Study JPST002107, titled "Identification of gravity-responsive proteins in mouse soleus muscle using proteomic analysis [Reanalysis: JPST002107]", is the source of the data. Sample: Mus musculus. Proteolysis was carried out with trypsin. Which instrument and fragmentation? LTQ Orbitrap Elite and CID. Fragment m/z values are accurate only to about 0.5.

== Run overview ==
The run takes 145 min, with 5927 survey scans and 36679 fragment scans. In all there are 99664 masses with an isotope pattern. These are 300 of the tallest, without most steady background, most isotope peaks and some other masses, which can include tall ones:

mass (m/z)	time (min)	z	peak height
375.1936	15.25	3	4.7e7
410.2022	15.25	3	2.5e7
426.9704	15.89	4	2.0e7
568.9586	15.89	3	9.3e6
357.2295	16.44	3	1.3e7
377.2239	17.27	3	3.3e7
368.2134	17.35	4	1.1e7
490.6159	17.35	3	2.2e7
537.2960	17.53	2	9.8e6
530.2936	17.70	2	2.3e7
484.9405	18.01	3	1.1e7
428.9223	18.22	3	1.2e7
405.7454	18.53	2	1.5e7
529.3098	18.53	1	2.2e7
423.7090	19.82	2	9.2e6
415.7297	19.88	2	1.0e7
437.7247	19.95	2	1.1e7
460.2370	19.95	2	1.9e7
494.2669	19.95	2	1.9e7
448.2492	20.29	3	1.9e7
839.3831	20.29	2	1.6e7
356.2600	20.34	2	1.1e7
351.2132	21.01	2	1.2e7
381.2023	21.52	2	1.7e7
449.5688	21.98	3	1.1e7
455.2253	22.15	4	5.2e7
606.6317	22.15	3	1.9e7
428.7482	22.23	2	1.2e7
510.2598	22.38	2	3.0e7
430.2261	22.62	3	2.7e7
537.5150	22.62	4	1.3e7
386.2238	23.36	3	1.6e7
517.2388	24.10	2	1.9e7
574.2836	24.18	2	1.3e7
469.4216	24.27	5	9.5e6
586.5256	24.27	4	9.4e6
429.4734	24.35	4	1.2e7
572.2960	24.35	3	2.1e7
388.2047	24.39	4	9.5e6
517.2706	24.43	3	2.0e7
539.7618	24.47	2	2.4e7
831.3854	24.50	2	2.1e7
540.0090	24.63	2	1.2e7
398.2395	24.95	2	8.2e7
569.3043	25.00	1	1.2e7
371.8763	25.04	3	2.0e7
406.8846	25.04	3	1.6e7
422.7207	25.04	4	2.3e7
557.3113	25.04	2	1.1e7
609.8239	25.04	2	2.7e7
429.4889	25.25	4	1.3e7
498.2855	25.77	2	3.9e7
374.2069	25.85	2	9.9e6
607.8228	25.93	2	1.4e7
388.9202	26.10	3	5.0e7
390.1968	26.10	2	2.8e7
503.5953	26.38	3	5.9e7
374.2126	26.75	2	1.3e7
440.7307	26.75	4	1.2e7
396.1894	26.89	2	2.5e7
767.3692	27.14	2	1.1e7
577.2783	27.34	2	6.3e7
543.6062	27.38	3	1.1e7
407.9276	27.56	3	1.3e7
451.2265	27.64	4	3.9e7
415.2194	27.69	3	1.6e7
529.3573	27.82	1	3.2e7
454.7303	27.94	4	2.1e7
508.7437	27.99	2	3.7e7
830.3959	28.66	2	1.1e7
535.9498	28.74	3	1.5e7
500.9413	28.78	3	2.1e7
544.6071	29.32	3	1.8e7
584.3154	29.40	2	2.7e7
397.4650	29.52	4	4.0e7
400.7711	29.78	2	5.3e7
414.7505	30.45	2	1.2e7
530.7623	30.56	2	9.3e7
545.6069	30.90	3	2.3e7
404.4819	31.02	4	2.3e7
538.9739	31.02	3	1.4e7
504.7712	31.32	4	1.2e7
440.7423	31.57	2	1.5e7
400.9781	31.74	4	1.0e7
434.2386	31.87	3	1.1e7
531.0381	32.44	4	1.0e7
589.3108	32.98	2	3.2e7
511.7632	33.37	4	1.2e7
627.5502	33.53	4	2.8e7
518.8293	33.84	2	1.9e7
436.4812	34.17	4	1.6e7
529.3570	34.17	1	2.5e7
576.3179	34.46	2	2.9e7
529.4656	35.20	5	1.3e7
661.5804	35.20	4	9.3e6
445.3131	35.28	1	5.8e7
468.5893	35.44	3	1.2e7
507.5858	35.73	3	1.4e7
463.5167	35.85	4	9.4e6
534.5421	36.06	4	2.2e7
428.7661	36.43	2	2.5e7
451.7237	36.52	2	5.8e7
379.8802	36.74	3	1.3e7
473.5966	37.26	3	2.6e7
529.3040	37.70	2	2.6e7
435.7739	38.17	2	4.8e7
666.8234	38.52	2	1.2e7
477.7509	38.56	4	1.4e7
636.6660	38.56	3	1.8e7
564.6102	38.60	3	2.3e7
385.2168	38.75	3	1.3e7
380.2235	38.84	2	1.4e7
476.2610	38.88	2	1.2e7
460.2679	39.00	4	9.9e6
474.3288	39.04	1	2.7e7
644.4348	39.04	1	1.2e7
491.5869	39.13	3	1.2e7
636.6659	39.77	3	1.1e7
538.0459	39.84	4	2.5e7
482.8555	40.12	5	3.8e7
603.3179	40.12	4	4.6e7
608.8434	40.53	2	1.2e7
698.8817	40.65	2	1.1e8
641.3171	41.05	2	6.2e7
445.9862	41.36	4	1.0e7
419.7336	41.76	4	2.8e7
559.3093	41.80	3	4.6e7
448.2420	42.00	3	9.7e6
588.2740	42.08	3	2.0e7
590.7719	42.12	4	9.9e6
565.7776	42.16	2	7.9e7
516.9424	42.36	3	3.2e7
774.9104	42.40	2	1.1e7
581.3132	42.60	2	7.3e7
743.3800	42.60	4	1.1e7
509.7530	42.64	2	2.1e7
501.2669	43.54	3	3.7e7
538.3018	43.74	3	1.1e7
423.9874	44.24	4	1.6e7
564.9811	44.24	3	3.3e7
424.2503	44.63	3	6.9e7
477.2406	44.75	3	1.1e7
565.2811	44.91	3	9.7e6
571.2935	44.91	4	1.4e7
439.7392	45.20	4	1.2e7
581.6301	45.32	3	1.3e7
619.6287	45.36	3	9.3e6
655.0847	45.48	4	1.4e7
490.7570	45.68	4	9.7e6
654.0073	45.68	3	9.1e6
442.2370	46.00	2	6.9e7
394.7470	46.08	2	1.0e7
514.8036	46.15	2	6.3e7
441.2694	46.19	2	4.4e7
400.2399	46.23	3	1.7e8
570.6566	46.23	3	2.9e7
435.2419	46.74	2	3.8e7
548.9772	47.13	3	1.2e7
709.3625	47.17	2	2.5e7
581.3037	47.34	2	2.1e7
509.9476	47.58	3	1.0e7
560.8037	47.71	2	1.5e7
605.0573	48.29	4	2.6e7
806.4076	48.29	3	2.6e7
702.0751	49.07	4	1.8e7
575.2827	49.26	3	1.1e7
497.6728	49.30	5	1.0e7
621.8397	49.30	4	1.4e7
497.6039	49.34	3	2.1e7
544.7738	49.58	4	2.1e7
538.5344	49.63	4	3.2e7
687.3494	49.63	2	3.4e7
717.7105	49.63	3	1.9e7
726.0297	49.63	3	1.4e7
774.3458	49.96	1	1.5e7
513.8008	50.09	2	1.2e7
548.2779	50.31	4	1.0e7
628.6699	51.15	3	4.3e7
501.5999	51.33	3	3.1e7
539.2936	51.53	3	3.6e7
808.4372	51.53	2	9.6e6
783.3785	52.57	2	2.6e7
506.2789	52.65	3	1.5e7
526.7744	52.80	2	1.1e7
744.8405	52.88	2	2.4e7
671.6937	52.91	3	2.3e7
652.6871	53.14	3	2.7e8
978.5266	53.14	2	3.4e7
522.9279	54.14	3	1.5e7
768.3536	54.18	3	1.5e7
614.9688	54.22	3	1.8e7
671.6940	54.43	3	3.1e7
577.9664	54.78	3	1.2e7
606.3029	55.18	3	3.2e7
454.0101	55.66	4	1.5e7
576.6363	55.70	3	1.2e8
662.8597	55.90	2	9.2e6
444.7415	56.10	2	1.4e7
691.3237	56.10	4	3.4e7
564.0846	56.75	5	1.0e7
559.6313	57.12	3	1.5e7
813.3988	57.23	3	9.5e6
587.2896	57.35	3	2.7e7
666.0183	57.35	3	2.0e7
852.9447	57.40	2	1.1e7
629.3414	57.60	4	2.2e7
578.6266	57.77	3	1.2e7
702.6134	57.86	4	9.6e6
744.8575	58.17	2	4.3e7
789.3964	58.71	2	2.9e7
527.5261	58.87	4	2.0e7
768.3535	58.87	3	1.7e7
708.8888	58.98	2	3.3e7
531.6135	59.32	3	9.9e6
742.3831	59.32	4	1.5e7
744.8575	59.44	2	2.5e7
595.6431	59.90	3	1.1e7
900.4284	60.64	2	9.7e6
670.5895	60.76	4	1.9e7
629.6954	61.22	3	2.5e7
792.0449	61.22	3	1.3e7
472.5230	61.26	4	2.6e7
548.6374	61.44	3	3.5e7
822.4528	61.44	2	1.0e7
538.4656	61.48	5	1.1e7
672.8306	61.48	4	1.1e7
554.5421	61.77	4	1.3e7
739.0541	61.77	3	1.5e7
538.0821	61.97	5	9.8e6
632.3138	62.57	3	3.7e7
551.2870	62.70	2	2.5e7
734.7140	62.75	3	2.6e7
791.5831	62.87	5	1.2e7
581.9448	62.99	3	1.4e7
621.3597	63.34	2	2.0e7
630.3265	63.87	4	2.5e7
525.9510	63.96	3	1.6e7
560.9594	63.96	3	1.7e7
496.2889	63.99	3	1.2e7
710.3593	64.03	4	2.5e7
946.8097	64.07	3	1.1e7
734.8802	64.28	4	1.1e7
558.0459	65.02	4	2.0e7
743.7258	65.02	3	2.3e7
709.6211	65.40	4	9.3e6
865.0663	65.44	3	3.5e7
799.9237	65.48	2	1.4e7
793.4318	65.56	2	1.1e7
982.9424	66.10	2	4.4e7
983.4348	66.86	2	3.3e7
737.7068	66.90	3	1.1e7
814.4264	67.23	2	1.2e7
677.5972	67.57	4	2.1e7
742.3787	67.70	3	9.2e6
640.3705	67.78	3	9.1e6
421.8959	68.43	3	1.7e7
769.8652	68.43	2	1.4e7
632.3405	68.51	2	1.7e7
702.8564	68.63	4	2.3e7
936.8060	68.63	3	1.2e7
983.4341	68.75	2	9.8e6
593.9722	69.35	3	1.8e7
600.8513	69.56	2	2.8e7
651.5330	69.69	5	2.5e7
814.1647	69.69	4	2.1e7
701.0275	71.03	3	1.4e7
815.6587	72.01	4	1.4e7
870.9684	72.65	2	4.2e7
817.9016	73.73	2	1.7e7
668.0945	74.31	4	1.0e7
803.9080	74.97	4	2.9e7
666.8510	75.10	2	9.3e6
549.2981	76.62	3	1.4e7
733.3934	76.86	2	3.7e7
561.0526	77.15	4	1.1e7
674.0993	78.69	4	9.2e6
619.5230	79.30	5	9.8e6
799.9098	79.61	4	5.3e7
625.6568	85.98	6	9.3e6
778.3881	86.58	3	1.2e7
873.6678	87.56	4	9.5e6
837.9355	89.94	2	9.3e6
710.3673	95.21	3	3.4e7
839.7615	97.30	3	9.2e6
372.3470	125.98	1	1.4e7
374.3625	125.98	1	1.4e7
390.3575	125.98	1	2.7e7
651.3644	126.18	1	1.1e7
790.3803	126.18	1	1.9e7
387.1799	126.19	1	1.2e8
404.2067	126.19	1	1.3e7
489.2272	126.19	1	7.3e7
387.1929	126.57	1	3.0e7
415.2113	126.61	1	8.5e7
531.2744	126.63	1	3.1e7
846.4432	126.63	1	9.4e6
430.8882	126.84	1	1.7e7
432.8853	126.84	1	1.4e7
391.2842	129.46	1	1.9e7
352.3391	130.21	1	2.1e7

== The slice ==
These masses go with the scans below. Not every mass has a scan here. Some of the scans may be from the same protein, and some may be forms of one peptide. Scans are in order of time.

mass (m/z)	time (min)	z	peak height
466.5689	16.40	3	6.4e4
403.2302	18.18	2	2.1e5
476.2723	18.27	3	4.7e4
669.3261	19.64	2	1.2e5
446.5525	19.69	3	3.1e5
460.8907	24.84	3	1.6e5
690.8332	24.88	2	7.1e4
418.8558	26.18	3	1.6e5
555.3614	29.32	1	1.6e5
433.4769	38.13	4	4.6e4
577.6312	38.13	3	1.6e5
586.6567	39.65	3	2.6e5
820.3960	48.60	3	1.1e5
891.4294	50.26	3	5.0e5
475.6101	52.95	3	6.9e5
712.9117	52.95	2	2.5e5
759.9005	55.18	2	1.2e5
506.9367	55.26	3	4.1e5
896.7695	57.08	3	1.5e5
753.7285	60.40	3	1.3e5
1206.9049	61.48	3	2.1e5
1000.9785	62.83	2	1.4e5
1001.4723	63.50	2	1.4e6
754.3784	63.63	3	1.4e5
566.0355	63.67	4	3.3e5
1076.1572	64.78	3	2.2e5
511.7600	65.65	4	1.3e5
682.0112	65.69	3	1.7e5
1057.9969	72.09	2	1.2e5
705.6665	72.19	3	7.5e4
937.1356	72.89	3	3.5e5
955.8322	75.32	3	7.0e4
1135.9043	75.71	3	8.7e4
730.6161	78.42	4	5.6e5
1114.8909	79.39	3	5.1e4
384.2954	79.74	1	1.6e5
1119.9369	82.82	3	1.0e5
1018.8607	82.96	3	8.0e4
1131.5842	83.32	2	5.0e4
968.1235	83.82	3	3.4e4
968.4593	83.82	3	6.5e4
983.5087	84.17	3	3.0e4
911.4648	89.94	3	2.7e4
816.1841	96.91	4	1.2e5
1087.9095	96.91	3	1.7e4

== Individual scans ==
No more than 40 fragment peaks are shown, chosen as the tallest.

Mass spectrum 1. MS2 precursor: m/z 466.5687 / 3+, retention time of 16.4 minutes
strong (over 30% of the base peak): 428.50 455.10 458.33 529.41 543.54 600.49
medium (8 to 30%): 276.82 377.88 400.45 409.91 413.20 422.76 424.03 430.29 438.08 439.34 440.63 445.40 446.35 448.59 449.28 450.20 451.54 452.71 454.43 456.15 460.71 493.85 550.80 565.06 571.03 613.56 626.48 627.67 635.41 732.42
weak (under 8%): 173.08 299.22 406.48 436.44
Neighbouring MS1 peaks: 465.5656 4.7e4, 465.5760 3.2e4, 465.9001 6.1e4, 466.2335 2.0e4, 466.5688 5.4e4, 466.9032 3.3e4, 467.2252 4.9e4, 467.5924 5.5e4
Proposed peptide: DGKELTSDNKYK
Confidence in the match: 0.98
Next best: none found
Source protein: Titin (Ttn, A2ASS6)
Labelled peaks: 173.08 -> b_2 | 276.82 -> y_4++ | 377.88 -> y_6++ | 413.20 -> b_4-NH3 | 424.03 -> b_8++ | 428.50 -> y_7++ or y_11+++ | 430.29 -> b_4 | 438.08 -> y_3 | 460.71 -> prec-H2O+++ | 613.56 -> y_10++ | 626.48 -> b_11++

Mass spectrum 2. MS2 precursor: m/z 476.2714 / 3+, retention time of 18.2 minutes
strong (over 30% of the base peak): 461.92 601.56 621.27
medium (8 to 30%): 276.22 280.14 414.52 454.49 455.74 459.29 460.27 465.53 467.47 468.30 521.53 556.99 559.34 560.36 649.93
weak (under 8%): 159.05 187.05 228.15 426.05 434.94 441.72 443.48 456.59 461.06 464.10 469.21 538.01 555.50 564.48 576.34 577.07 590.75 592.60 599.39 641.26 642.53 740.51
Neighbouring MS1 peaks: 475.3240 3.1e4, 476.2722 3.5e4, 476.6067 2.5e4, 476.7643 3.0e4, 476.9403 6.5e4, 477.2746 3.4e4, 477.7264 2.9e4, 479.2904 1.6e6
Proposed peptide: SVK(+57.02)APTVKPGETR
Confidence in the match: 0.30
Next best: (+57.02)-SVKAPTVKPGETR (confidence 0.25); SVKAPTVK(+57.02)PGETR (confidence 0.10)
Positional isomers that this scan does not fully resolve.
Source protein: Titin (Ttn, A2ASS6), if the peptide is right
Labelled peaks, taking the likeliest candidate: 276.22 -> y_2 | 280.14 -> y_5++ | 414.52 -> y_11+++ | 434.94 -> b_8++ | 559.34 -> y_5 | 560.36 -> y_5 iso1 | 576.34 -> b_11++ | 621.27 -> y_11++ | 740.51 -> b_7

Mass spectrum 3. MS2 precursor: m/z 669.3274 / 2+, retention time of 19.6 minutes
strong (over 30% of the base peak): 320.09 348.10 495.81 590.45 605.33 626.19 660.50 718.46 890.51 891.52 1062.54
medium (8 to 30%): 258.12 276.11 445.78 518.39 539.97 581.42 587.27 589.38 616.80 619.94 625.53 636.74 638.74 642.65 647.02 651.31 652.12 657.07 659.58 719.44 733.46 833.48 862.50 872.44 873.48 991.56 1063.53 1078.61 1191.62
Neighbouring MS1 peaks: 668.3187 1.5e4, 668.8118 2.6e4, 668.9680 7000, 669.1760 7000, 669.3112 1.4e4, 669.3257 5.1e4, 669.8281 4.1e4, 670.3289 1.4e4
Proposed peptide: SATSEEKSLEEK
Confidence in the match: 0.99
Next best: none found
Source protein: Titin (Ttn, A2ASS6)
Labelled peaks: 258.12 -> y_2-H2O | 276.11 -> y_2 | 518.39 -> y_4 | 539.97 -> y_9++ | 581.42 -> y_10-H2O++ | 590.45 -> y_10++ | 605.33 -> y_5 or b_6 | 626.19 -> y_11++ | 660.50 -> prec-H2O++ | 733.46 -> y_6 | 862.50 -> y_7 | 991.56 -> y_8 | 1062.54 -> b_10 | 1063.53 -> b_10 iso1 | 1078.61 -> y_9 | 1191.62 -> b_11

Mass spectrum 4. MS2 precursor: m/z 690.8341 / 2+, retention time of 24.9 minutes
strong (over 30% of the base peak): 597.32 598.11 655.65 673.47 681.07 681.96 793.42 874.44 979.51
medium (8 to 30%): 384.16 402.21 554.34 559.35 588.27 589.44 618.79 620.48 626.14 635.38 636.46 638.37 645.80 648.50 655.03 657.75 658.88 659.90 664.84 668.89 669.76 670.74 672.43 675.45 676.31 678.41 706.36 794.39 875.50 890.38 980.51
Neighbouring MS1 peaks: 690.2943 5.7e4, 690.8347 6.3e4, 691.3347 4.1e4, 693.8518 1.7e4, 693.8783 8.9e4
Proposed peptide: GSEKWSAC(+57.02)TQVK
Confidence in the match: 0.99
Next best: none found
Source protein: Titin (Ttn, A2ASS6)
Labelled peaks: 384.16 -> b_4-H2O | 402.21 -> b_4 | 554.34 -> y_9++ | 588.27 -> b_5 | 589.44 -> b_5 iso1 | 618.79 -> y_10++ | 635.38 -> y_5 | 675.45 -> b_6 | 681.96 -> prec-H2O++ | 706.36 -> y_6 | 793.42 -> y_7 | 794.39 -> y_7 iso1 | 979.51 -> y_8 | 980.51 -> y_8 iso1

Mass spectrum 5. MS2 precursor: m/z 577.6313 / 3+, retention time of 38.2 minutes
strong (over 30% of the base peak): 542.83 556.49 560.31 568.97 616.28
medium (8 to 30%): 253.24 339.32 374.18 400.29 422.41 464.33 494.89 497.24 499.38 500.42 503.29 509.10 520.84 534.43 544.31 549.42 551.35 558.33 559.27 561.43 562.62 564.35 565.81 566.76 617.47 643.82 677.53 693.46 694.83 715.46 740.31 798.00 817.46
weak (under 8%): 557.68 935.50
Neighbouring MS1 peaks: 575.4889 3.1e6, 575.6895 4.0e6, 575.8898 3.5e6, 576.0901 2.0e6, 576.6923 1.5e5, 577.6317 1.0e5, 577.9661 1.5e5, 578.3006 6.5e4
Proposed peptide: HDGGSKITGYVIEAQR
Confidence in the match: 0.90
Next best: none found
Source protein: Titin (Ttn, A2ASS6)
Labelled peaks: 253.24 -> b_2 | 374.18 -> y_3 | 503.29 -> y_4 | 509.10 -> b_10++ | 549.42 -> b_11-H2O++ | 558.33 -> b_11++ | 564.35 -> b_6-H2O | 616.28 -> y_5 | 617.47 -> y_5 iso1 | 715.46 -> y_6 | 740.31 -> y_14++ | 935.50 -> y_8

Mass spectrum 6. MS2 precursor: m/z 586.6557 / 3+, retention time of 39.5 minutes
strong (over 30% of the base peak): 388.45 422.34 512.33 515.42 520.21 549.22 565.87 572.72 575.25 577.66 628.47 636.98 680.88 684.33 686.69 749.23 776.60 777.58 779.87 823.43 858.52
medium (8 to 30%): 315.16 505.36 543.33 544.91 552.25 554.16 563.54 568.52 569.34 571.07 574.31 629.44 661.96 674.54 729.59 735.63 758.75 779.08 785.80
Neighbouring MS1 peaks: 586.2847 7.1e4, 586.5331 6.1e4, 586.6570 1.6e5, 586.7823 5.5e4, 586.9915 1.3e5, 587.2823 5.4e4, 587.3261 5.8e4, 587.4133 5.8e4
Proposed peptide: ISWVKDGEPLKQTTR
Confidence in the match: 0.99
Next best: none found
Source protein: Titin (Ttn, A2ASS6)
Labelled peaks: 422.34 -> y_7++ | 505.36 -> y_4 | 515.42 -> y_9++ | 520.21 -> y_13+++ | 549.22 -> y_14+++ | 563.54 -> b_10++ | 572.72 -> y_10++ | 636.98 -> y_11++ | 686.69 -> y_12++ | 779.87 -> y_13++ | 823.43 -> y_14++

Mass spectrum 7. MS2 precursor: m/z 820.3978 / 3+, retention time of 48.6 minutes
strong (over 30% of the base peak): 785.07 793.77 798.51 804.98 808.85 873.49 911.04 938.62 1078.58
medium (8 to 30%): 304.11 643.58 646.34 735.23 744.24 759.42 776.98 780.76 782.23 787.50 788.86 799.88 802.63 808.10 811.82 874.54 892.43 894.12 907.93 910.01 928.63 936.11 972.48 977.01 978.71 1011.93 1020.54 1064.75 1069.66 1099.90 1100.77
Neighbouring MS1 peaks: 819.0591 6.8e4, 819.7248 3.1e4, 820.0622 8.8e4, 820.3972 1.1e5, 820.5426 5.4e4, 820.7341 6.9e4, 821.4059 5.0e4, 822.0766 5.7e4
Proposed peptide: C(+57.02)VAFN(+0.98)KHGEIESNVNLQVDER
Confidence in the match: 0.35
Next best: C(+57.02)VAFNKHGEIESNVNLQVDER picked at isotope +1 (confidence 0.30); C(+57.02)VAFNKHGEIESN(+0.98)VNLQVDER (confidence 0.25)
The extra dalton could be deamidation or an isotope peak.
Source protein: Titin (Ttn, A2ASS6)
Labelled peaks, taking the likeliest candidate: 304.11 -> y_2 | 646.34 -> y_5 | 744.24 -> b_13++ | 759.42 -> y_6 | 785.07 -> b_14-H2O++ | 793.77 -> b_14++ | 873.49 -> y_7 | 874.54 -> y_7 iso1 | 972.48 -> y_8 | 1069.66 -> b_19-H2O++ or y_9-NH3 | 1078.58 -> b_19++ | 1100.77 -> y_19++

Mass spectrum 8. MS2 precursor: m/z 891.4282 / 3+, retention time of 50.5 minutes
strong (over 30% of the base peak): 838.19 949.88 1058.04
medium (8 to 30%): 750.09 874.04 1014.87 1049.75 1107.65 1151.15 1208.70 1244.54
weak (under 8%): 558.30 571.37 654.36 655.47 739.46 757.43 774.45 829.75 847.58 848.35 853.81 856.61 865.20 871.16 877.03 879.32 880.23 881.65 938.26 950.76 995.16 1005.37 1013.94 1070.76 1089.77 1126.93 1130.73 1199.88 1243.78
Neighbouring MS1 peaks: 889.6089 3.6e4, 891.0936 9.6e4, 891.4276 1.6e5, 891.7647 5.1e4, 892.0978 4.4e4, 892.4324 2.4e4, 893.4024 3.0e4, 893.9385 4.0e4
Proposed peptide: no reliable match

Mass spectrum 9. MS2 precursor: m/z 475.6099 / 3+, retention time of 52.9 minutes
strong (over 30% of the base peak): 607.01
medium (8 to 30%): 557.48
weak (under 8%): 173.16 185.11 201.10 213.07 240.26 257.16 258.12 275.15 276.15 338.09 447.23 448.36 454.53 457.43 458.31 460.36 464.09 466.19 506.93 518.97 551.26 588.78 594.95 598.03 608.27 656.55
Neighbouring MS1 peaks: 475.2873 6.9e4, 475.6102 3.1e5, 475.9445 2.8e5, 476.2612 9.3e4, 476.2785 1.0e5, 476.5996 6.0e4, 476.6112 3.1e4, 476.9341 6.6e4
Proposed peptide: LVVTGLKEGAFYK
Confidence in the match: 0.90
Next best: none found
Source protein: Titin (Ttn, A2ASS6)
Labelled peaks: 185.11 -> a_2 | 213.07 -> b_2 | 457.43 -> y_3 | 506.93 -> y_9++ | 557.48 -> y_10++ | 598.03 -> y_11-H2O++ | 607.01 -> y_11++ | 656.55 -> y_12++

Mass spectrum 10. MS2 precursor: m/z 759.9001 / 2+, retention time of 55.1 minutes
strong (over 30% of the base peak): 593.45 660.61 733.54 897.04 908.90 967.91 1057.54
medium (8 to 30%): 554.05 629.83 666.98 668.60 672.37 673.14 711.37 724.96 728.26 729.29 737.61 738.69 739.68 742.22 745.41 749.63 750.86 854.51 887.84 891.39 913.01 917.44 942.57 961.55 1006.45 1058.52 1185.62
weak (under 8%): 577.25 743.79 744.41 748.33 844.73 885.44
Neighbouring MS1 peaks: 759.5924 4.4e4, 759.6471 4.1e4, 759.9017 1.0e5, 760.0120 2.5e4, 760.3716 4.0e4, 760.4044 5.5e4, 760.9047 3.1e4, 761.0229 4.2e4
Proposed peptide: WFKDGQELTLGPK
Confidence in the match: 0.99
Next best: none found
Source protein: Titin (Ttn, A2ASS6)
Labelled peaks: 577.25 -> b_4 | 593.45 -> y_11++ | 666.98 -> y_12++ | 744.41 -> b_6-H2O | 745.41 -> b_6-NH3 | 750.86 -> prec-H2O++ | 885.44 -> y_8 | 891.39 -> b_7 | 942.57 -> y_9 | 1057.54 -> y_10 | 1058.52 -> y_10 iso1 | 1185.62 -> y_11

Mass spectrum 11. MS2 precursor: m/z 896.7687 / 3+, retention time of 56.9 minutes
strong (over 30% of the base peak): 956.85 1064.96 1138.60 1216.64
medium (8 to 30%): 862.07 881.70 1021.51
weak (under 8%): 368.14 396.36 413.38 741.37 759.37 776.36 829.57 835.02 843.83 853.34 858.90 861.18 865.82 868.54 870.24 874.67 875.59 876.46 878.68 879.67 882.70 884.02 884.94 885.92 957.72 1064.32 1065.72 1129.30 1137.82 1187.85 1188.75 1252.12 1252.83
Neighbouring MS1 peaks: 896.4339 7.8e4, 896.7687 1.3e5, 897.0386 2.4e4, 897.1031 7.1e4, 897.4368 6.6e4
Proposed peptide: unassigned

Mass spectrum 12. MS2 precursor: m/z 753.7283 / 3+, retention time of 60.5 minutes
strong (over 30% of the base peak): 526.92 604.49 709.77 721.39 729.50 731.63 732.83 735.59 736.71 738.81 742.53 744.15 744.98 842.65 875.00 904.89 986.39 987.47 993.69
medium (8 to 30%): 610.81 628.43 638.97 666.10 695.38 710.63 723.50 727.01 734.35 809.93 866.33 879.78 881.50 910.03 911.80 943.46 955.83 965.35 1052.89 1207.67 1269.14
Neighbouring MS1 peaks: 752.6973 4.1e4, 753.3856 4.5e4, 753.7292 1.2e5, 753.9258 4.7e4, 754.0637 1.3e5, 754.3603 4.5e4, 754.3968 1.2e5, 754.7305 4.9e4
Proposed peptide: IC(+57.02)AENKYGVGDPILTEPAIAK
Confidence in the match: 0.90
Next best: none found
Source protein: Titin (Ttn, A2ASS6)
Labelled peaks: 526.92 -> y_10++ | 604.49 -> b_11++ | 628.43 -> y_6 | 709.77 -> b_13++ | 729.50 -> y_7 | 842.65 -> y_8 | 955.83 -> y_9 | 965.35 -> b_18++ | 993.69 -> y_19++ | 1052.89 -> y_10 | 1207.67 -> b_11

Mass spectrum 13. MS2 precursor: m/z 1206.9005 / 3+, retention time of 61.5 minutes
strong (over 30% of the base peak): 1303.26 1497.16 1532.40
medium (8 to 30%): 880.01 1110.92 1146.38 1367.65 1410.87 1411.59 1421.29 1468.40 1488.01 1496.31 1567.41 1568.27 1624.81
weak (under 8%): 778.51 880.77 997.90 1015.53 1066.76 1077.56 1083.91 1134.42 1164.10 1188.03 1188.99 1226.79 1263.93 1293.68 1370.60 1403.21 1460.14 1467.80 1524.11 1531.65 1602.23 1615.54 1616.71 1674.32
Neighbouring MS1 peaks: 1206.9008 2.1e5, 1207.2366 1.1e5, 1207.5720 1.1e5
Proposed peptide: VTAVNAAGNSEPSEASN(+0.98)FISC(+57.02)REPSYTPGPPSAPR
Confidence in the match: 0.65
Next best: none found
Source protein: Titin (Ttn, A2ASS6), if the peptide is right
Labelled peaks: 778.51 -> y_8 | 880.01 -> y_16++ | 1110.92 -> y_20++ | 1146.38 -> y_21++ | 1188.03 -> b_23-H2O++ | 1226.79 -> y_12 | 1303.26 -> y_24++ | 1367.65 -> y_25++ | 1410.87 -> y_26++ | 1421.29 -> b_27++ | 1467.80 -> b_16-H2O | 1468.40 -> y_27++ | 1488.01 -> y_28-H2O++ or y_28-NH3++ | 1497.16 -> y_28++ | 1532.40 -> y_29++ | 1567.41 -> y_30++ | 1624.81 -> y_31++

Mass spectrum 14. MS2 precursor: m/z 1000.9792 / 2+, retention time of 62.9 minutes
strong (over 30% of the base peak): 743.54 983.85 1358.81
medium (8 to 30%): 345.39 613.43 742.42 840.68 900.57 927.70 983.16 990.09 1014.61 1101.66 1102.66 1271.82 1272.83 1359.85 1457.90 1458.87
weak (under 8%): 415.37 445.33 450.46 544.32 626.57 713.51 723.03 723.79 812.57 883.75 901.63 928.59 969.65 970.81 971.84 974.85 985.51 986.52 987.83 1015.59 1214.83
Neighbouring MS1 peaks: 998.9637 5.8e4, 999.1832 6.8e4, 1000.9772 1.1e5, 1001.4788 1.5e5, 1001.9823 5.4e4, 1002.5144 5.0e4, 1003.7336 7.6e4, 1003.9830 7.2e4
Proposed peptide: VC(+57.02)NAVVSGLSSGQEYQFR
Confidence in the match: 0.99
Next best: none found
Source protein: Titin (Ttn, A2ASS6)
Labelled peaks: 445.33 -> b_4 | 450.46 -> y_3 | 544.32 -> b_5 | 613.43 -> y_4 | 626.57 -> b_6-NH3 | 713.51 -> b_7-NH3 | 742.42 -> y_5 | 900.57 -> b_9 | 901.63 -> b_9 iso1 | 927.70 -> y_7 | 928.59 -> y_7 iso1 | 969.65 -> b_10-H2O | 987.83 -> b_10 | 1014.61 -> y_8 | 1015.59 -> y_8 iso1 | 1101.66 -> y_9 | 1102.66 -> y_9 iso1 | 1214.83 -> y_10 | 1271.82 -> y_11 | 1272.83 -> y_11 iso1 | 1358.81 -> y_12 | 1359.85 -> y_12 iso1 | 1457.90 -> y_13 | 1458.87 -> y_13 iso1

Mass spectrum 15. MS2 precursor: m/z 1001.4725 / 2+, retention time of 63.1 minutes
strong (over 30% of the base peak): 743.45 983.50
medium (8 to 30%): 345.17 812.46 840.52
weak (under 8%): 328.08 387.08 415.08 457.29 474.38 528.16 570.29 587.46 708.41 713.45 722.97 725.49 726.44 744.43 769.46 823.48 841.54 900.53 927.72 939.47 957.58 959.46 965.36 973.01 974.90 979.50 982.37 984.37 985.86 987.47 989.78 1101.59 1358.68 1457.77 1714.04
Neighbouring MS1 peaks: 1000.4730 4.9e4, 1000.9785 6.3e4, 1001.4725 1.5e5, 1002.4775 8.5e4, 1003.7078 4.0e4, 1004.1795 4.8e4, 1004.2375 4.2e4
Proposed peptide: no reliable match

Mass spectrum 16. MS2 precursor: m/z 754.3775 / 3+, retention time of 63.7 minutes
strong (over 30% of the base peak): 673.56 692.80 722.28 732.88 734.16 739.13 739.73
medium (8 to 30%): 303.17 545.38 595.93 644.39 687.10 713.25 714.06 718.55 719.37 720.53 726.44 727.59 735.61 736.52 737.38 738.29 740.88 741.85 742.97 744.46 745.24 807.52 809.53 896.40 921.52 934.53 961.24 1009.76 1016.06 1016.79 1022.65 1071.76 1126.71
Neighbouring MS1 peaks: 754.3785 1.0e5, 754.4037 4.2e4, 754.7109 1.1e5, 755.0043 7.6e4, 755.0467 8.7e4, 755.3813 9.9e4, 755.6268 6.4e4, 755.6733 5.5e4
Proposed peptide: WGPPKDDGGSEITNYVLEKR
Confidence in the match: 0.90
Next best: none found
Source protein: Titin (Ttn, A2ASS6)
Labelled peaks: 303.17 -> y_2 | 545.38 -> y_4 | 644.39 -> y_5 | 673.56 -> y_18+++ | 692.80 -> y_19+++ | 807.52 -> y_6 | 809.53 -> b_15++ | 921.52 -> y_7 | 961.24 -> y_17++ | 1009.76 -> y_18++ | 1022.65 -> y_8

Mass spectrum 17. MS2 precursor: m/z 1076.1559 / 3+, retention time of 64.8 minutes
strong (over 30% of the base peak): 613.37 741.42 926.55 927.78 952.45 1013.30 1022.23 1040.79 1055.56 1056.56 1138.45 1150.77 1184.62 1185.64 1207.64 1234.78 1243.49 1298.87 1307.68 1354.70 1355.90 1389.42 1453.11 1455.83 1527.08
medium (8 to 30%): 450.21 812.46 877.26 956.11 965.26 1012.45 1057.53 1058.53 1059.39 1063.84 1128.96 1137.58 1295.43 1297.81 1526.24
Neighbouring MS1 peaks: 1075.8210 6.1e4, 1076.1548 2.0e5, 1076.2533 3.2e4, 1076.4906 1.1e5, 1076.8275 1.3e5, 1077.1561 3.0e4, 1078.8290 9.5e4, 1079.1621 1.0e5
Proposed peptide: C(+57.02)NTTPHQIPQEEYTATGLEENAQYQFR picked at isotope +1
Confidence in the match: 0.60
Next best: C(+57.02)NTTPHQIPQ(+0.98)EEYTATGLEENAQYQFR (confidence 0.10); C(+57.02)N(+0.98)TTPHQIPQEEYTATGLEENAQYQFR (confidence 0.10)
Source protein: Titin (Ttn, A2ASS6), if the peptide is right
Labelled peaks, taking the likeliest candidate: 450.21 -> y_3 | 613.37 -> y_4 | 741.42 -> y_5 | 812.46 -> y_6 | 877.26 -> b_15-H2O++ or b_15-NH3++ | 926.55 -> y_7 | 952.45 -> b_8 | 956.11 -> b_17-H2O++ | 965.26 -> b_17++ | 1012.45 -> b_18-H2O++ | 1055.56 -> y_8 | 1056.56 -> y_8 iso1 | 1137.58 -> y_19++ | 1150.77 -> b_20++ | 1184.62 -> y_9 | 1185.64 -> y_9 iso1 | 1207.64 -> b_21++ | 1243.49 -> b_22++ | 1297.81 -> y_10 | 1354.70 -> y_11 | 1453.11 -> b_25++ | 1455.83 -> y_12 | 1526.24 -> b_26++

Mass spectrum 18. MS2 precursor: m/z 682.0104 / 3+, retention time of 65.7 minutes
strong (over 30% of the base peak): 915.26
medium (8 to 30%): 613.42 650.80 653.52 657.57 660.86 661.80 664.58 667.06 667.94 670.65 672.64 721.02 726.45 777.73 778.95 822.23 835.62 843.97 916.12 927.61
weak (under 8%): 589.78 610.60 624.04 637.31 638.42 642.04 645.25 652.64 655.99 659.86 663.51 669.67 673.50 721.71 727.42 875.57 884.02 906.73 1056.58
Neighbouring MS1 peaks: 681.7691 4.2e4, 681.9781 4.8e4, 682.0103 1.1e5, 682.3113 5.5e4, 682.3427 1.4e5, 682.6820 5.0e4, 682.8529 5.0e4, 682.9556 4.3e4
Proposed peptide: SKC(+57.02)DITGLIEGQEYKFR
Confidence in the match: 0.99
Next best: none found
Source protein: Titin (Ttn, A2ASS6)
Labelled peaks: 613.42 -> y_4 | 642.04 -> y_10++ | 670.65 -> y_11++ | 721.02 -> y_12++ | 777.73 -> y_13++ | 875.57 -> b_8 | 915.26 -> y_15++ | 927.61 -> y_7 | 1056.58 -> y_8

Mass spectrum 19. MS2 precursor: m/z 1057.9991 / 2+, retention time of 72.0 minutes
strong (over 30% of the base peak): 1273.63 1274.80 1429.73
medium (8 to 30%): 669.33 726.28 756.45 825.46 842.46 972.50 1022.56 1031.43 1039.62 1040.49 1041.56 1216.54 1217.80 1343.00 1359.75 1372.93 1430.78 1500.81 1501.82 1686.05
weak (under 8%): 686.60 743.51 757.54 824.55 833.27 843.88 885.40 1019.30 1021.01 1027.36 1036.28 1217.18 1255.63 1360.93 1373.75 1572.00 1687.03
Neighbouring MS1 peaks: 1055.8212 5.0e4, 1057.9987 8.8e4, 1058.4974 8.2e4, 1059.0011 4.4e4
Proposed peptide: VC(+57.02)AVNAAGVGPFSEPSDFYK
Confidence in the match: 0.99
Next best: none found
Source protein: Titin (Ttn, A2ASS6)
Labelled peaks: 669.33 -> b_7-NH3 | 686.60 -> b_7 | 726.28 -> b_8-NH3 | 743.51 -> b_8 | 756.45 -> y_6 | 757.54 -> y_6 iso1 | 824.55 -> b_9-H2O | 825.46 -> b_9-NH3 | 842.46 -> b_9 | 885.40 -> y_7 | 972.50 -> y_8 | 1216.54 -> y_10 | 1255.63 -> y_11-H2O | 1273.63 -> y_11 | 1274.80 -> y_11 iso1 | 1359.75 -> b_14 | 1360.93 -> b_14 iso1 | 1429.73 -> y_13 | 1430.78 -> y_13 iso1 | 1500.81 -> y_14 | 1501.82 -> y_14 iso1 | 1572.00 -> y_15

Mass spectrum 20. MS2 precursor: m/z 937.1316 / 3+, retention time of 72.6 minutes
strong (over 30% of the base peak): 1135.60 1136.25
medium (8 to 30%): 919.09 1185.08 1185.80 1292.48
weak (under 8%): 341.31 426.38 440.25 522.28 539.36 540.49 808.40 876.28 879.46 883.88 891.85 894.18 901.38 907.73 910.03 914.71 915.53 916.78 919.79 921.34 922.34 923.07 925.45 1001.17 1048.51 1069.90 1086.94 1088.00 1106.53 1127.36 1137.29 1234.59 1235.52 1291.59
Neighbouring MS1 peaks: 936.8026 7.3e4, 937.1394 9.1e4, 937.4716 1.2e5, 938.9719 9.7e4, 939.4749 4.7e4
Proposed peptide: IINVVPGDSGVYSFEVQNPVGKDSC(+57.02)K picked at isotope +1
Confidence in the match: 0.90
Next best: none found
Source protein: Titin (Ttn, A2ASS6)
Labelled peaks: 341.31 -> b_3 | 440.25 -> b_4 | 539.36 -> b_5 | 540.49 -> b_5 iso1 | 879.46 -> y_15++ | 894.18 -> b_17-H2O++ | 1001.17 -> y_18++ | 1135.60 -> y_21++ | 1185.08 -> y_22++ | 1234.59 -> y_23++ | 1291.59 -> y_24++

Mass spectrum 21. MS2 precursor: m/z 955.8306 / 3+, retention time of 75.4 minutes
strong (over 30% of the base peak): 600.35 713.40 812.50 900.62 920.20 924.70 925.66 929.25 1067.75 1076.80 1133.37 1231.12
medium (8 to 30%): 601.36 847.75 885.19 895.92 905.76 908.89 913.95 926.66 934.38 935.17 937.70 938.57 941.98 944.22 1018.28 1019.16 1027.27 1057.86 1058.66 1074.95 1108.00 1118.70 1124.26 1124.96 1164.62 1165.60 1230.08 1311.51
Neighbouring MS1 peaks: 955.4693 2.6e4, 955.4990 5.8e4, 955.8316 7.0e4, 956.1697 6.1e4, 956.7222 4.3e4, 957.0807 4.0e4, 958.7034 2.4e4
Proposed peptide: NLGSDTRYSIQNTDSSSLLVIPQVTR picked at isotope +1
Confidence in the match: 0.55
Next best: none found
Source protein: Titin (Ttn, A2ASS6), if the peptide is right
Labelled peaks: 600.35 -> y_5 | 601.36 -> y_5 iso1 | 713.40 -> y_6 | 812.50 -> y_7 | 913.95 -> b_17++ | 1027.27 -> b_19++ | 1067.75 -> b_20-H2O++ | 1076.80 -> b_20++ | 1124.26 -> b_21-H2O++ | 1133.37 -> b_21++

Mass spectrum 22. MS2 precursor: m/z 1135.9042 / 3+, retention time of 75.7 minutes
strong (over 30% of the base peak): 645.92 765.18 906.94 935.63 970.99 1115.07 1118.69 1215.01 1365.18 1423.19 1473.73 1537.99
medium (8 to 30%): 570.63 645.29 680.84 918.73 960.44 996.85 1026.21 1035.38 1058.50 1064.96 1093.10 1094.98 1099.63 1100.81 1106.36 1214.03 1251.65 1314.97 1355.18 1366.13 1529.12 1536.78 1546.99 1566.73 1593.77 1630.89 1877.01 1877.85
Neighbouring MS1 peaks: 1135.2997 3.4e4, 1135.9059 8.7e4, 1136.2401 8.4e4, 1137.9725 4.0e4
Proposed peptide: DVVM(+15.99)TDTSITEEQAGPGEPAAPFFISKPVVQ(+0.98)K
Confidence in the match: 0.50
Next best: none found
Source protein: Titin (Ttn, A2ASS6), if the peptide is right
Labelled peaks: 645.92 -> y_11++ | 906.94 -> y_17++ | 935.63 -> y_18++ | 960.44 -> b_9-H2O | 970.99 -> y_19++ | 1035.38 -> y_20++ | 1058.50 -> b_21++ | 1064.96 -> y_30+++ | 1099.63 -> y_21++ | 1215.01 -> y_23++ | 1314.97 -> y_25++ | 1365.18 -> y_26++ | 1423.19 -> y_27++ | 1473.73 -> y_28++ | 1536.78 -> b_14 | 1537.99 -> y_29-H2O++ | 1546.99 -> y_29++ | 1593.77 -> b_15 | 1877.01 -> b_18 | 1877.85 -> b_18 iso1

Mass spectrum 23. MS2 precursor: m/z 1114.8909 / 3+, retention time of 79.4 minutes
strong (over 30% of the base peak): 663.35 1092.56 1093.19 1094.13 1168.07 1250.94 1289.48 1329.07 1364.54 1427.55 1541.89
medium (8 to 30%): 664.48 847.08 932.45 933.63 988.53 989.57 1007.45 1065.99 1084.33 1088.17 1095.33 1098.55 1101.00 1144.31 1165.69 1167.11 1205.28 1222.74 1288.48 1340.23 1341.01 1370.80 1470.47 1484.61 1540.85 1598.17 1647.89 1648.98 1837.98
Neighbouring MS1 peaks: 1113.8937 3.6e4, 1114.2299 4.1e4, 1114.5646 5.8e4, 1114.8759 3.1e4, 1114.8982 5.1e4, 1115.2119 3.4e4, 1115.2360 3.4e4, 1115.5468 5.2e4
Proposed peptide: VC(+57.02)AVNAAGVGPFSEPSDFYKAADPIDPPGPPAK picked at isotope +1
Confidence in the match: 0.80
Next best: none found
Source protein: Titin (Ttn, A2ASS6), if the peptide is right
Labelled peaks: 663.35 -> y_7 | 664.48 -> y_7 iso1 | 988.53 -> y_10 | 1084.33 -> b_21++ | 1250.94 -> y_24++ | 1329.07 -> y_26++ | 1340.23 -> b_26++ | 1364.54 -> y_27++ | 1541.89 -> y_31++ | 1598.17 -> b_32++

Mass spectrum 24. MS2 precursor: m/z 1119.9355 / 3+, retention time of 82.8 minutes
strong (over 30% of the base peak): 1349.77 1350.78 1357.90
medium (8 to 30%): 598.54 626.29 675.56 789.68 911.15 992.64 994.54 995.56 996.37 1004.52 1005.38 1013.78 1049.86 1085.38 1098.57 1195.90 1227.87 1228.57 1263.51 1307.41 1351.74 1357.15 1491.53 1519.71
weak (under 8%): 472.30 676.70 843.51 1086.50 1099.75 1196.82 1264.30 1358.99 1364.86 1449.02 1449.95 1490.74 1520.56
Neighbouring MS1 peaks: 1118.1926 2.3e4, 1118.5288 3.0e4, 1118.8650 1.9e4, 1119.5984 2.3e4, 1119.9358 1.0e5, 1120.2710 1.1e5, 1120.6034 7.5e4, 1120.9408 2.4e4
Proposed peptide: YGVGPGITSASVVANYPFKVPGPPGTPQVTAVTK picked at isotope +1
Confidence in the match: 0.70
Next best: YGVGPGITSASVVAN(+0.98)YPFKVPGPPGTPQVTAVTK (confidence 0.15)
Source protein: Titin (Ttn, A2ASS6)
Labelled peaks, taking the likeliest candidate: 598.54 -> y_12++ | 626.29 -> b_7-H2O | 675.56 -> y_14++ | 843.51 -> y_8 | 911.15 -> y_18++ | 992.64 -> y_19++ | 994.54 -> y_30+++ | 1004.52 -> b_20++ | 1049.86 -> y_20++ | 1085.38 -> y_21++ | 1098.57 -> y_11 | 1099.75 -> y_11 iso1 | 1195.90 -> y_12 | 1196.82 -> y_12 iso1 | 1227.87 -> y_24++ | 1263.51 -> y_25++ | 1349.77 -> y_14 | 1350.78 -> y_14 iso1 | 1357.15 -> y_27++ | 1449.02 -> y_15 | 1449.95 -> y_15 iso1 | 1490.74 -> y_30++ | 1519.71 -> b_16-NH3 or y_31++

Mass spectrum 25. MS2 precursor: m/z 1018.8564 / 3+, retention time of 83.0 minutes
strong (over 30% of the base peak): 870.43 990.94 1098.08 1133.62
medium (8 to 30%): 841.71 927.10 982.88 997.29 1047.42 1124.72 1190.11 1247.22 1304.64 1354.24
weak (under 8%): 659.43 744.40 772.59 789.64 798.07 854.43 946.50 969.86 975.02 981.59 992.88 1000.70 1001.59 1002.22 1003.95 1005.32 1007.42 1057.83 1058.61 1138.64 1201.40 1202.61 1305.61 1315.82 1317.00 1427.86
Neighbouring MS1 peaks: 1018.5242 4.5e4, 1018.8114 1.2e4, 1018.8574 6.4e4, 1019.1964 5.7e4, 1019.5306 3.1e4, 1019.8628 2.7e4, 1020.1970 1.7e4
Proposed peptide: ISFVDNIATLQLGSPEASQSGKYVC(+57.02)Q(+0.98)IK
Confidence in the match: 0.45
Next best: ISFVDNIATLQLGSPEASQ(+0.98)SGKYVC(+57.02)QIK (confidence 0.35)
Positional isomers that this scan does not fully resolve.
Source protein: Titin (Ttn, A2ASS6), if the peptide is right
Labelled peaks, taking the likeliest candidate: 841.71 -> y_15++ | 870.43 -> y_16++ or y_24+++ | 927.10 -> y_17++ | 990.94 -> y_18++ | 1047.42 -> y_19++ | 1098.08 -> y_20++ | 1124.72 -> y_21-H2O++ | 1133.62 -> y_21++ | 1190.11 -> y_22++ | 1202.61 -> b_11 | 1247.22 -> y_23++ | 1304.64 -> y_24++ | 1315.82 -> b_12 | 1354.24 -> y_25++ | 1427.86 -> y_26++

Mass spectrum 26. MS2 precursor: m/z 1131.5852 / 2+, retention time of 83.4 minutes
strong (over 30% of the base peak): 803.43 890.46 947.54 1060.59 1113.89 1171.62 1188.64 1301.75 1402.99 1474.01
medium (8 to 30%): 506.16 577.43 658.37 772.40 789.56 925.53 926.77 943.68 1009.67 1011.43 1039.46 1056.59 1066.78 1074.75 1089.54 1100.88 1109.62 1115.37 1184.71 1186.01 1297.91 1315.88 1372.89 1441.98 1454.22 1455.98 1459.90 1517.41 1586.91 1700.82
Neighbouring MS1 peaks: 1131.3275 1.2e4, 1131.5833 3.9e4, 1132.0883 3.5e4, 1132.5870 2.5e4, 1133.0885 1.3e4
Proposed peptide: ISFVDNIATLQLGSPEASQSGK
Confidence in the match: 0.99
Next best: none found
Source protein: Titin (Ttn, A2ASS6)
Labelled peaks: 506.16 -> y_5 | 577.43 -> y_6 | 658.37 -> b_6-H2O | 772.40 -> b_7-NH3 | 789.56 -> b_7 | 803.43 -> y_8 | 890.46 -> y_9 | 943.68 -> b_9-H2O | 947.54 -> y_10 | 1056.59 -> b_10-H2O | 1060.59 -> y_11 | 1074.75 -> b_10 | 1171.62 -> y_12-NH3 | 1184.71 -> b_11-H2O | 1188.64 -> y_12 | 1297.91 -> b_12-H2O | 1301.75 -> y_13 | 1315.88 -> b_12 | 1372.89 -> b_13 | 1402.99 -> y_14 | 1441.98 -> b_14-H2O | 1455.98 -> y_15-H2O | 1459.90 -> b_14 | 1474.01 -> y_15 | 1586.91 -> y_16 | 1700.82 -> y_17

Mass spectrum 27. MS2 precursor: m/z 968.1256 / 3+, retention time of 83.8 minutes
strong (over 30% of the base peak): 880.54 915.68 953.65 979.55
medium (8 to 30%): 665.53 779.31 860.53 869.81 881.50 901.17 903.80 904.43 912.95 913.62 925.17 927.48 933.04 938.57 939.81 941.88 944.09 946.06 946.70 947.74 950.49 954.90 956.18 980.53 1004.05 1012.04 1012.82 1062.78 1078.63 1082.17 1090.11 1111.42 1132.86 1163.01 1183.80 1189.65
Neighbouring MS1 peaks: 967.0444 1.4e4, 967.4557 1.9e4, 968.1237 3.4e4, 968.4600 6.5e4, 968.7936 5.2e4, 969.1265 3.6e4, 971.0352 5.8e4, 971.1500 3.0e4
Proposed peptide: DSC(+57.02)YLTWKEPLDDGGSVVTNYVVER
Confidence in the match: 0.90
Next best: none found
Source protein: Titin (Ttn, A2ASS6)
Labelled peaks: 665.53 -> y_5 | 779.31 -> y_6 | 860.53 -> y_16++ or b_15-H2O++ | 880.54 -> y_7 | 881.50 -> y_7 iso1 | 912.95 -> b_16++ | 925.17 -> y_17++ | 953.65 -> b_17-H2O++ | 979.55 -> y_8 | 980.53 -> y_8 iso1 | 1012.04 -> b_18++ | 1062.78 -> b_19++ | 1078.63 -> y_9 | 1082.17 -> y_19++ | 1132.86 -> y_20++

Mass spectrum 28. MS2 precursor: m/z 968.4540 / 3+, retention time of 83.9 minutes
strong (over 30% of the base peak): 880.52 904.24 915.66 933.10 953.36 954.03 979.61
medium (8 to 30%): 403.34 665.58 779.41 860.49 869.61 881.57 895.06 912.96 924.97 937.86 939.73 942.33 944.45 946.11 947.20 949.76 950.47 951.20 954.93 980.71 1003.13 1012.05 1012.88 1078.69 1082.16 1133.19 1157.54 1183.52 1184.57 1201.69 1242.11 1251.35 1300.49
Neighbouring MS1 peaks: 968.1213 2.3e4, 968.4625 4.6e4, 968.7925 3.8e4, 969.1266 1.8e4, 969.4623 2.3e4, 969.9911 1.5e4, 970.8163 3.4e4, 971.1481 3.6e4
Proposed peptide: DSC(+57.02)YLTWKEPLDDGGSVVTNYVVER picked at isotope +1
Confidence in the match: 0.30
Next best: none found
Source protein: Titin (Ttn, A2ASS6), if the peptide is right
Labelled peaks: 403.34 -> y_3 | 779.41 -> y_6 | 860.49 -> y_16++ or b_15-H2O++ | 869.61 -> b_15++ | 880.52 -> y_7 | 881.57 -> y_7 iso1 | 904.24 -> b_16-H2O++ | 912.96 -> b_16++ | 924.97 -> y_17++ | 979.61 -> y_8 | 980.71 -> y_8 iso1 | 1003.13 -> b_18-H2O++ | 1012.05 -> b_18++ | 1078.69 -> y_9 | 1082.16 -> y_19++ | 1183.52 -> b_9 | 1184.57 -> b_9 iso1 | 1300.49 -> b_23++

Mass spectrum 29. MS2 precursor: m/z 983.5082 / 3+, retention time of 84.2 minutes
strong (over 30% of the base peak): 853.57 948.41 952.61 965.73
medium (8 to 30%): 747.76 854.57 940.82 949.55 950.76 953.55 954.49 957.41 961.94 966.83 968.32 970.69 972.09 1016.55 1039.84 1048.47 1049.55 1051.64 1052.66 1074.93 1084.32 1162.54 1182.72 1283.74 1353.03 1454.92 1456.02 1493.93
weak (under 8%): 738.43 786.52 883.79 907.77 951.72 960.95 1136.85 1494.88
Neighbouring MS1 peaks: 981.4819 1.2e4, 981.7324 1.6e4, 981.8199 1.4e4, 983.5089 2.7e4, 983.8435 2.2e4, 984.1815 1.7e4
Proposed peptide: IKTADQ(+0.98)DLVVDAGQPLTMVVPYDAYPK
Confidence in the match: 0.40
Next best: IKTADQDLVVDAGQ(+0.98)PLTMVVPYDAYPK (confidence 0.20); IKTADQDLVVDAGQPLTMVVPYDAYPK picked at isotope +1 (confidence 0.20)
Source protein: Titin (Ttn, A2ASS6), if the peptide is right
Labelled peaks, taking the likeliest candidate: 747.76 -> y_13++ | 853.57 -> y_7 | 854.57 -> y_7 iso1 | 940.82 -> b_18-H2O++ | 952.61 -> y_8 | 953.55 -> y_8 iso1 | 1039.84 -> b_20-H2O++ | 1051.64 -> y_9 | 1182.72 -> y_10 | 1283.74 -> y_11 | 1493.93 -> y_13 | 1494.88 -> y_13 iso1

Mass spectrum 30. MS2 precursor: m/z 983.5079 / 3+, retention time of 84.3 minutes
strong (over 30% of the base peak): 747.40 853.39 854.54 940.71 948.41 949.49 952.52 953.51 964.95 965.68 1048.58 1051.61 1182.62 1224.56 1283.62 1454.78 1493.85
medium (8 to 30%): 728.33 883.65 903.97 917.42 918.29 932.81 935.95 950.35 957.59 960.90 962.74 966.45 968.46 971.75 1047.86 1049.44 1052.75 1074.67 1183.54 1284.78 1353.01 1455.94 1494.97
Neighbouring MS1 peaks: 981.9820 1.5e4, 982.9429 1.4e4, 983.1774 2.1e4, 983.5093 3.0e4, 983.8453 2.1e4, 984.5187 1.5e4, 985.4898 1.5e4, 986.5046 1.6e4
Proposed peptide: IKTADQ(+0.98)DLVVDAGQPLTMVVPYDAYPK
Confidence in the match: 0.40
Next best: IKTADQDLVVDAGQPLTMVVPYDAYPK picked at isotope +1 (confidence 0.25); IKTADQDLVVDAGQ(+0.98)PLTMVVPYDAYPK (confidence 0.15)
Source protein: Titin (Ttn, A2ASS6), if the peptide is right
Labelled peaks, taking the likeliest candidate: 728.33 -> b_14++ | 747.40 -> y_13++ | 853.39 -> y_7 | 854.54 -> y_7 iso1 | 932.81 -> y_17++ | 952.52 -> y_8 | 953.51 -> y_8 iso1 | 957.59 -> a_9 | 968.46 -> b_9-NH3 | 1048.58 -> b_20++ | 1051.61 -> y_9 | 1052.75 -> y_9 iso1 | 1182.62 -> y_10 | 1183.54 -> y_10 iso1 | 1283.62 -> y_11 | 1284.78 -> y_11 iso1 | 1353.01 -> b_25++ | 1493.85 -> y_13 | 1494.97 -> y_13 iso1

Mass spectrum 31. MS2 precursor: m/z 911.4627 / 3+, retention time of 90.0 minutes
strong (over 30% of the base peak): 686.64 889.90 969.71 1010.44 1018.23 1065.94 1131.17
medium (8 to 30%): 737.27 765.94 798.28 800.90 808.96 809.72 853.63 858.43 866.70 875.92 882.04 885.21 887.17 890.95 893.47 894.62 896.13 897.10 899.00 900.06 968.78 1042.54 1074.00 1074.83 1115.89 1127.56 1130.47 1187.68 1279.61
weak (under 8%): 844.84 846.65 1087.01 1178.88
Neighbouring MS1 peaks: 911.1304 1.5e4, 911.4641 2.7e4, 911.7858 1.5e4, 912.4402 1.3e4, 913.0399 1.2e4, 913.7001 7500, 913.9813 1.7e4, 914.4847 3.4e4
Proposed peptide: no peptide assigned

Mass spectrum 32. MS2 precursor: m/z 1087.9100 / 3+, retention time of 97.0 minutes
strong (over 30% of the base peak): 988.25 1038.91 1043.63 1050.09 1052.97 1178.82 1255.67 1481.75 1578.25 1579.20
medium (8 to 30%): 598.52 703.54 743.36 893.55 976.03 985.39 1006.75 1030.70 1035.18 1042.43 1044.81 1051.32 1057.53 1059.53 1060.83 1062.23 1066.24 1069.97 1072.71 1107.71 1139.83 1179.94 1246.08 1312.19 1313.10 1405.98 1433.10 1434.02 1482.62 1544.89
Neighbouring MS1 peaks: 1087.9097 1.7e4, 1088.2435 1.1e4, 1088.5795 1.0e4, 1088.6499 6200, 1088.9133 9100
Proposed peptide: DGKPLKDSPNIQTSFLDNIATLNIFKTDR
Confidence in the match: 0.90
Next best: none found
Source protein: Titin (Ttn, A2ASS6)
Labelled peaks: 703.54 -> y_12++ | 893.55 -> y_7 | 985.39 -> y_17++ | 988.25 -> y_26+++ | 1006.75 -> y_8 | 1107.71 -> y_9 | 1178.82 -> y_10 | 1179.94 -> y_10 iso1 | 1312.19 -> y_23++ | 1405.98 -> y_12 | 1433.10 -> y_25++ | 1481.75 -> y_26++ or b_14

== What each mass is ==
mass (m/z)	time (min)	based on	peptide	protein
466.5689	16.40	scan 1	DGKELTSDNKYK	Ttn
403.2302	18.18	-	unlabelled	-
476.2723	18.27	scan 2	SVK(+57.02)APTVKPGETR (only a guess)	Ttn, if the peptide is right
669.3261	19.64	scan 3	SATSEEKSLEEK	Ttn
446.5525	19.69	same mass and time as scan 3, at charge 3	SATSEEKSLEEK	Ttn
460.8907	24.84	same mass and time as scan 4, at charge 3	GSEKWSAC(+57.02)TQVK	Ttn
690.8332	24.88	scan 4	GSEKWSAC(+57.02)TQVK	Ttn
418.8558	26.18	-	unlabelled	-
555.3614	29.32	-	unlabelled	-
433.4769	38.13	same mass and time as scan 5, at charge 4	HDGGSKITGYVIEAQR	Ttn
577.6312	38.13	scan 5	HDGGSKITGYVIEAQR	Ttn
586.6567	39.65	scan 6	ISWVKDGEPLKQTTR	Ttn
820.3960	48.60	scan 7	C(+57.02)VAFN(+0.98)KHGEIESNVNLQVDER (uncertain)	Ttn
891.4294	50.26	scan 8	unlabelled	-
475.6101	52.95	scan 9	LVVTGLKEGAFYK	Ttn
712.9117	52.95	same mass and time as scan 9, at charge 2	LVVTGLKEGAFYK	Ttn
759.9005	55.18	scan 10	WFKDGQELTLGPK	Ttn
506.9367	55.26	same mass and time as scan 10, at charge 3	WFKDGQELTLGPK	Ttn
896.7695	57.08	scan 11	unlabelled	-
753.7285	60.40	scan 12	IC(+57.02)AENKYGVGDPILTEPAIAK	Ttn
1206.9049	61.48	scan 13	VTAVNAAGNSEPSEASN(+0.98)FISC(+57.02)REPSYTPGPPSAPR (uncertain)	Ttn, if the peptide is right
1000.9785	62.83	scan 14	VC(+57.02)NAVVSGLSSGQEYQFR	Ttn
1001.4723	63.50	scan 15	unlabelled	-
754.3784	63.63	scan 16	WGPPKDDGGSEITNYVLEKR	Ttn
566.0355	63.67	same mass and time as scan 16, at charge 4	WGPPKDDGGSEITNYVLEKR	Ttn
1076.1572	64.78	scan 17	C(+57.02)NTTPHQIPQEEYTATGLEENAQYQFR picked at isotope +1 (uncertain)	Ttn, if the peptide is right
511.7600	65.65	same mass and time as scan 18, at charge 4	SKC(+57.02)DITGLIEGQEYKFR	Ttn
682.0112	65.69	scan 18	SKC(+57.02)DITGLIEGQEYKFR	Ttn
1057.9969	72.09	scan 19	VC(+57.02)AVNAAGVGPFSEPSDFYK	Ttn
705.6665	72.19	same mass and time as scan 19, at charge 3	VC(+57.02)AVNAAGVGPFSEPSDFYK	Ttn
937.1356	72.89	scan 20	IINVVPGDSGVYSFEVQNPVGKDSC(+57.02)K picked at isotope +1	Ttn
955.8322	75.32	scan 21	NLGSDTRYSIQNTDSSSLLVIPQVTR picked at isotope +1 (uncertain)	Ttn, if the peptide is right
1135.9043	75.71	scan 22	DVVM(+15.99)TDTSITEEQAGPGEPAAPFFISKPVVQ(+0.98)K (only a guess)	Ttn, if the peptide is right
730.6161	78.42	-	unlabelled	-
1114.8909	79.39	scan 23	VC(+57.02)AVNAAGVGPFSEPSDFYKAADPIDPPGPPAK picked at isotope +1 (uncertain)	Ttn, if the peptide is right
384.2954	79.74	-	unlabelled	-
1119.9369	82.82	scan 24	YGVGPGITSASVVANYPFKVPGPPGTPQVTAVTK picked at isotope +1 (modification uncertain)	Ttn
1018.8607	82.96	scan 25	ISFVDNIATLQLGSPEASQSGKYVC(+57.02)Q(+0.98)IK (only a guess)	Ttn, if the peptide is right
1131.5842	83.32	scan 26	ISFVDNIATLQLGSPEASQSGK	Ttn
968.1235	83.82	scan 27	DSC(+57.02)YLTWKEPLDDGGSVVTNYVVER	Ttn
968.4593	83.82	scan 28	DSC(+57.02)YLTWKEPLDDGGSVVTNYVVER picked at isotope +1 (only a guess)	Ttn, if the peptide is right
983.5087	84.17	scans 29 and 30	IKTADQ(+0.98)DLVVDAGQPLTMVVPYDAYPK (only a guess)	Ttn, if the peptide is right
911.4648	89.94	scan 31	unlabelled	-
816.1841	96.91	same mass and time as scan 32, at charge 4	DGKPLKDSPNIQTSFLDNIATLNIFKTDR	Ttn
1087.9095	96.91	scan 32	DGKPLKDSPNIQTSFLDNIATLNIFKTDR	Ttn

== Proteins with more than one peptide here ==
- Scans 1, 3, 4, 5, 6, 7, 9, 10, 12, 14, 16, 18, 19, 20, 24, 26, 27 and 32: 18 peptides of Titin (Ttn, A2ASS6). These scans cover residues 5500-5512, 7488-7509, 8510-8521, 8533-8558, 8981-9009, 9415-9435, 17041-17057, 18269-18281, 19113-19137, 21251-21271, 21886-21905, 22779-22794, 23028-23061, 26056-26073, 26132-26146, 27127-27138, 28929-28948 and 34327-34338 of its 35213 residues. Scans 2, 13, 17, 21, 22, 23, 25, 28, 29 and 30 may belong here too.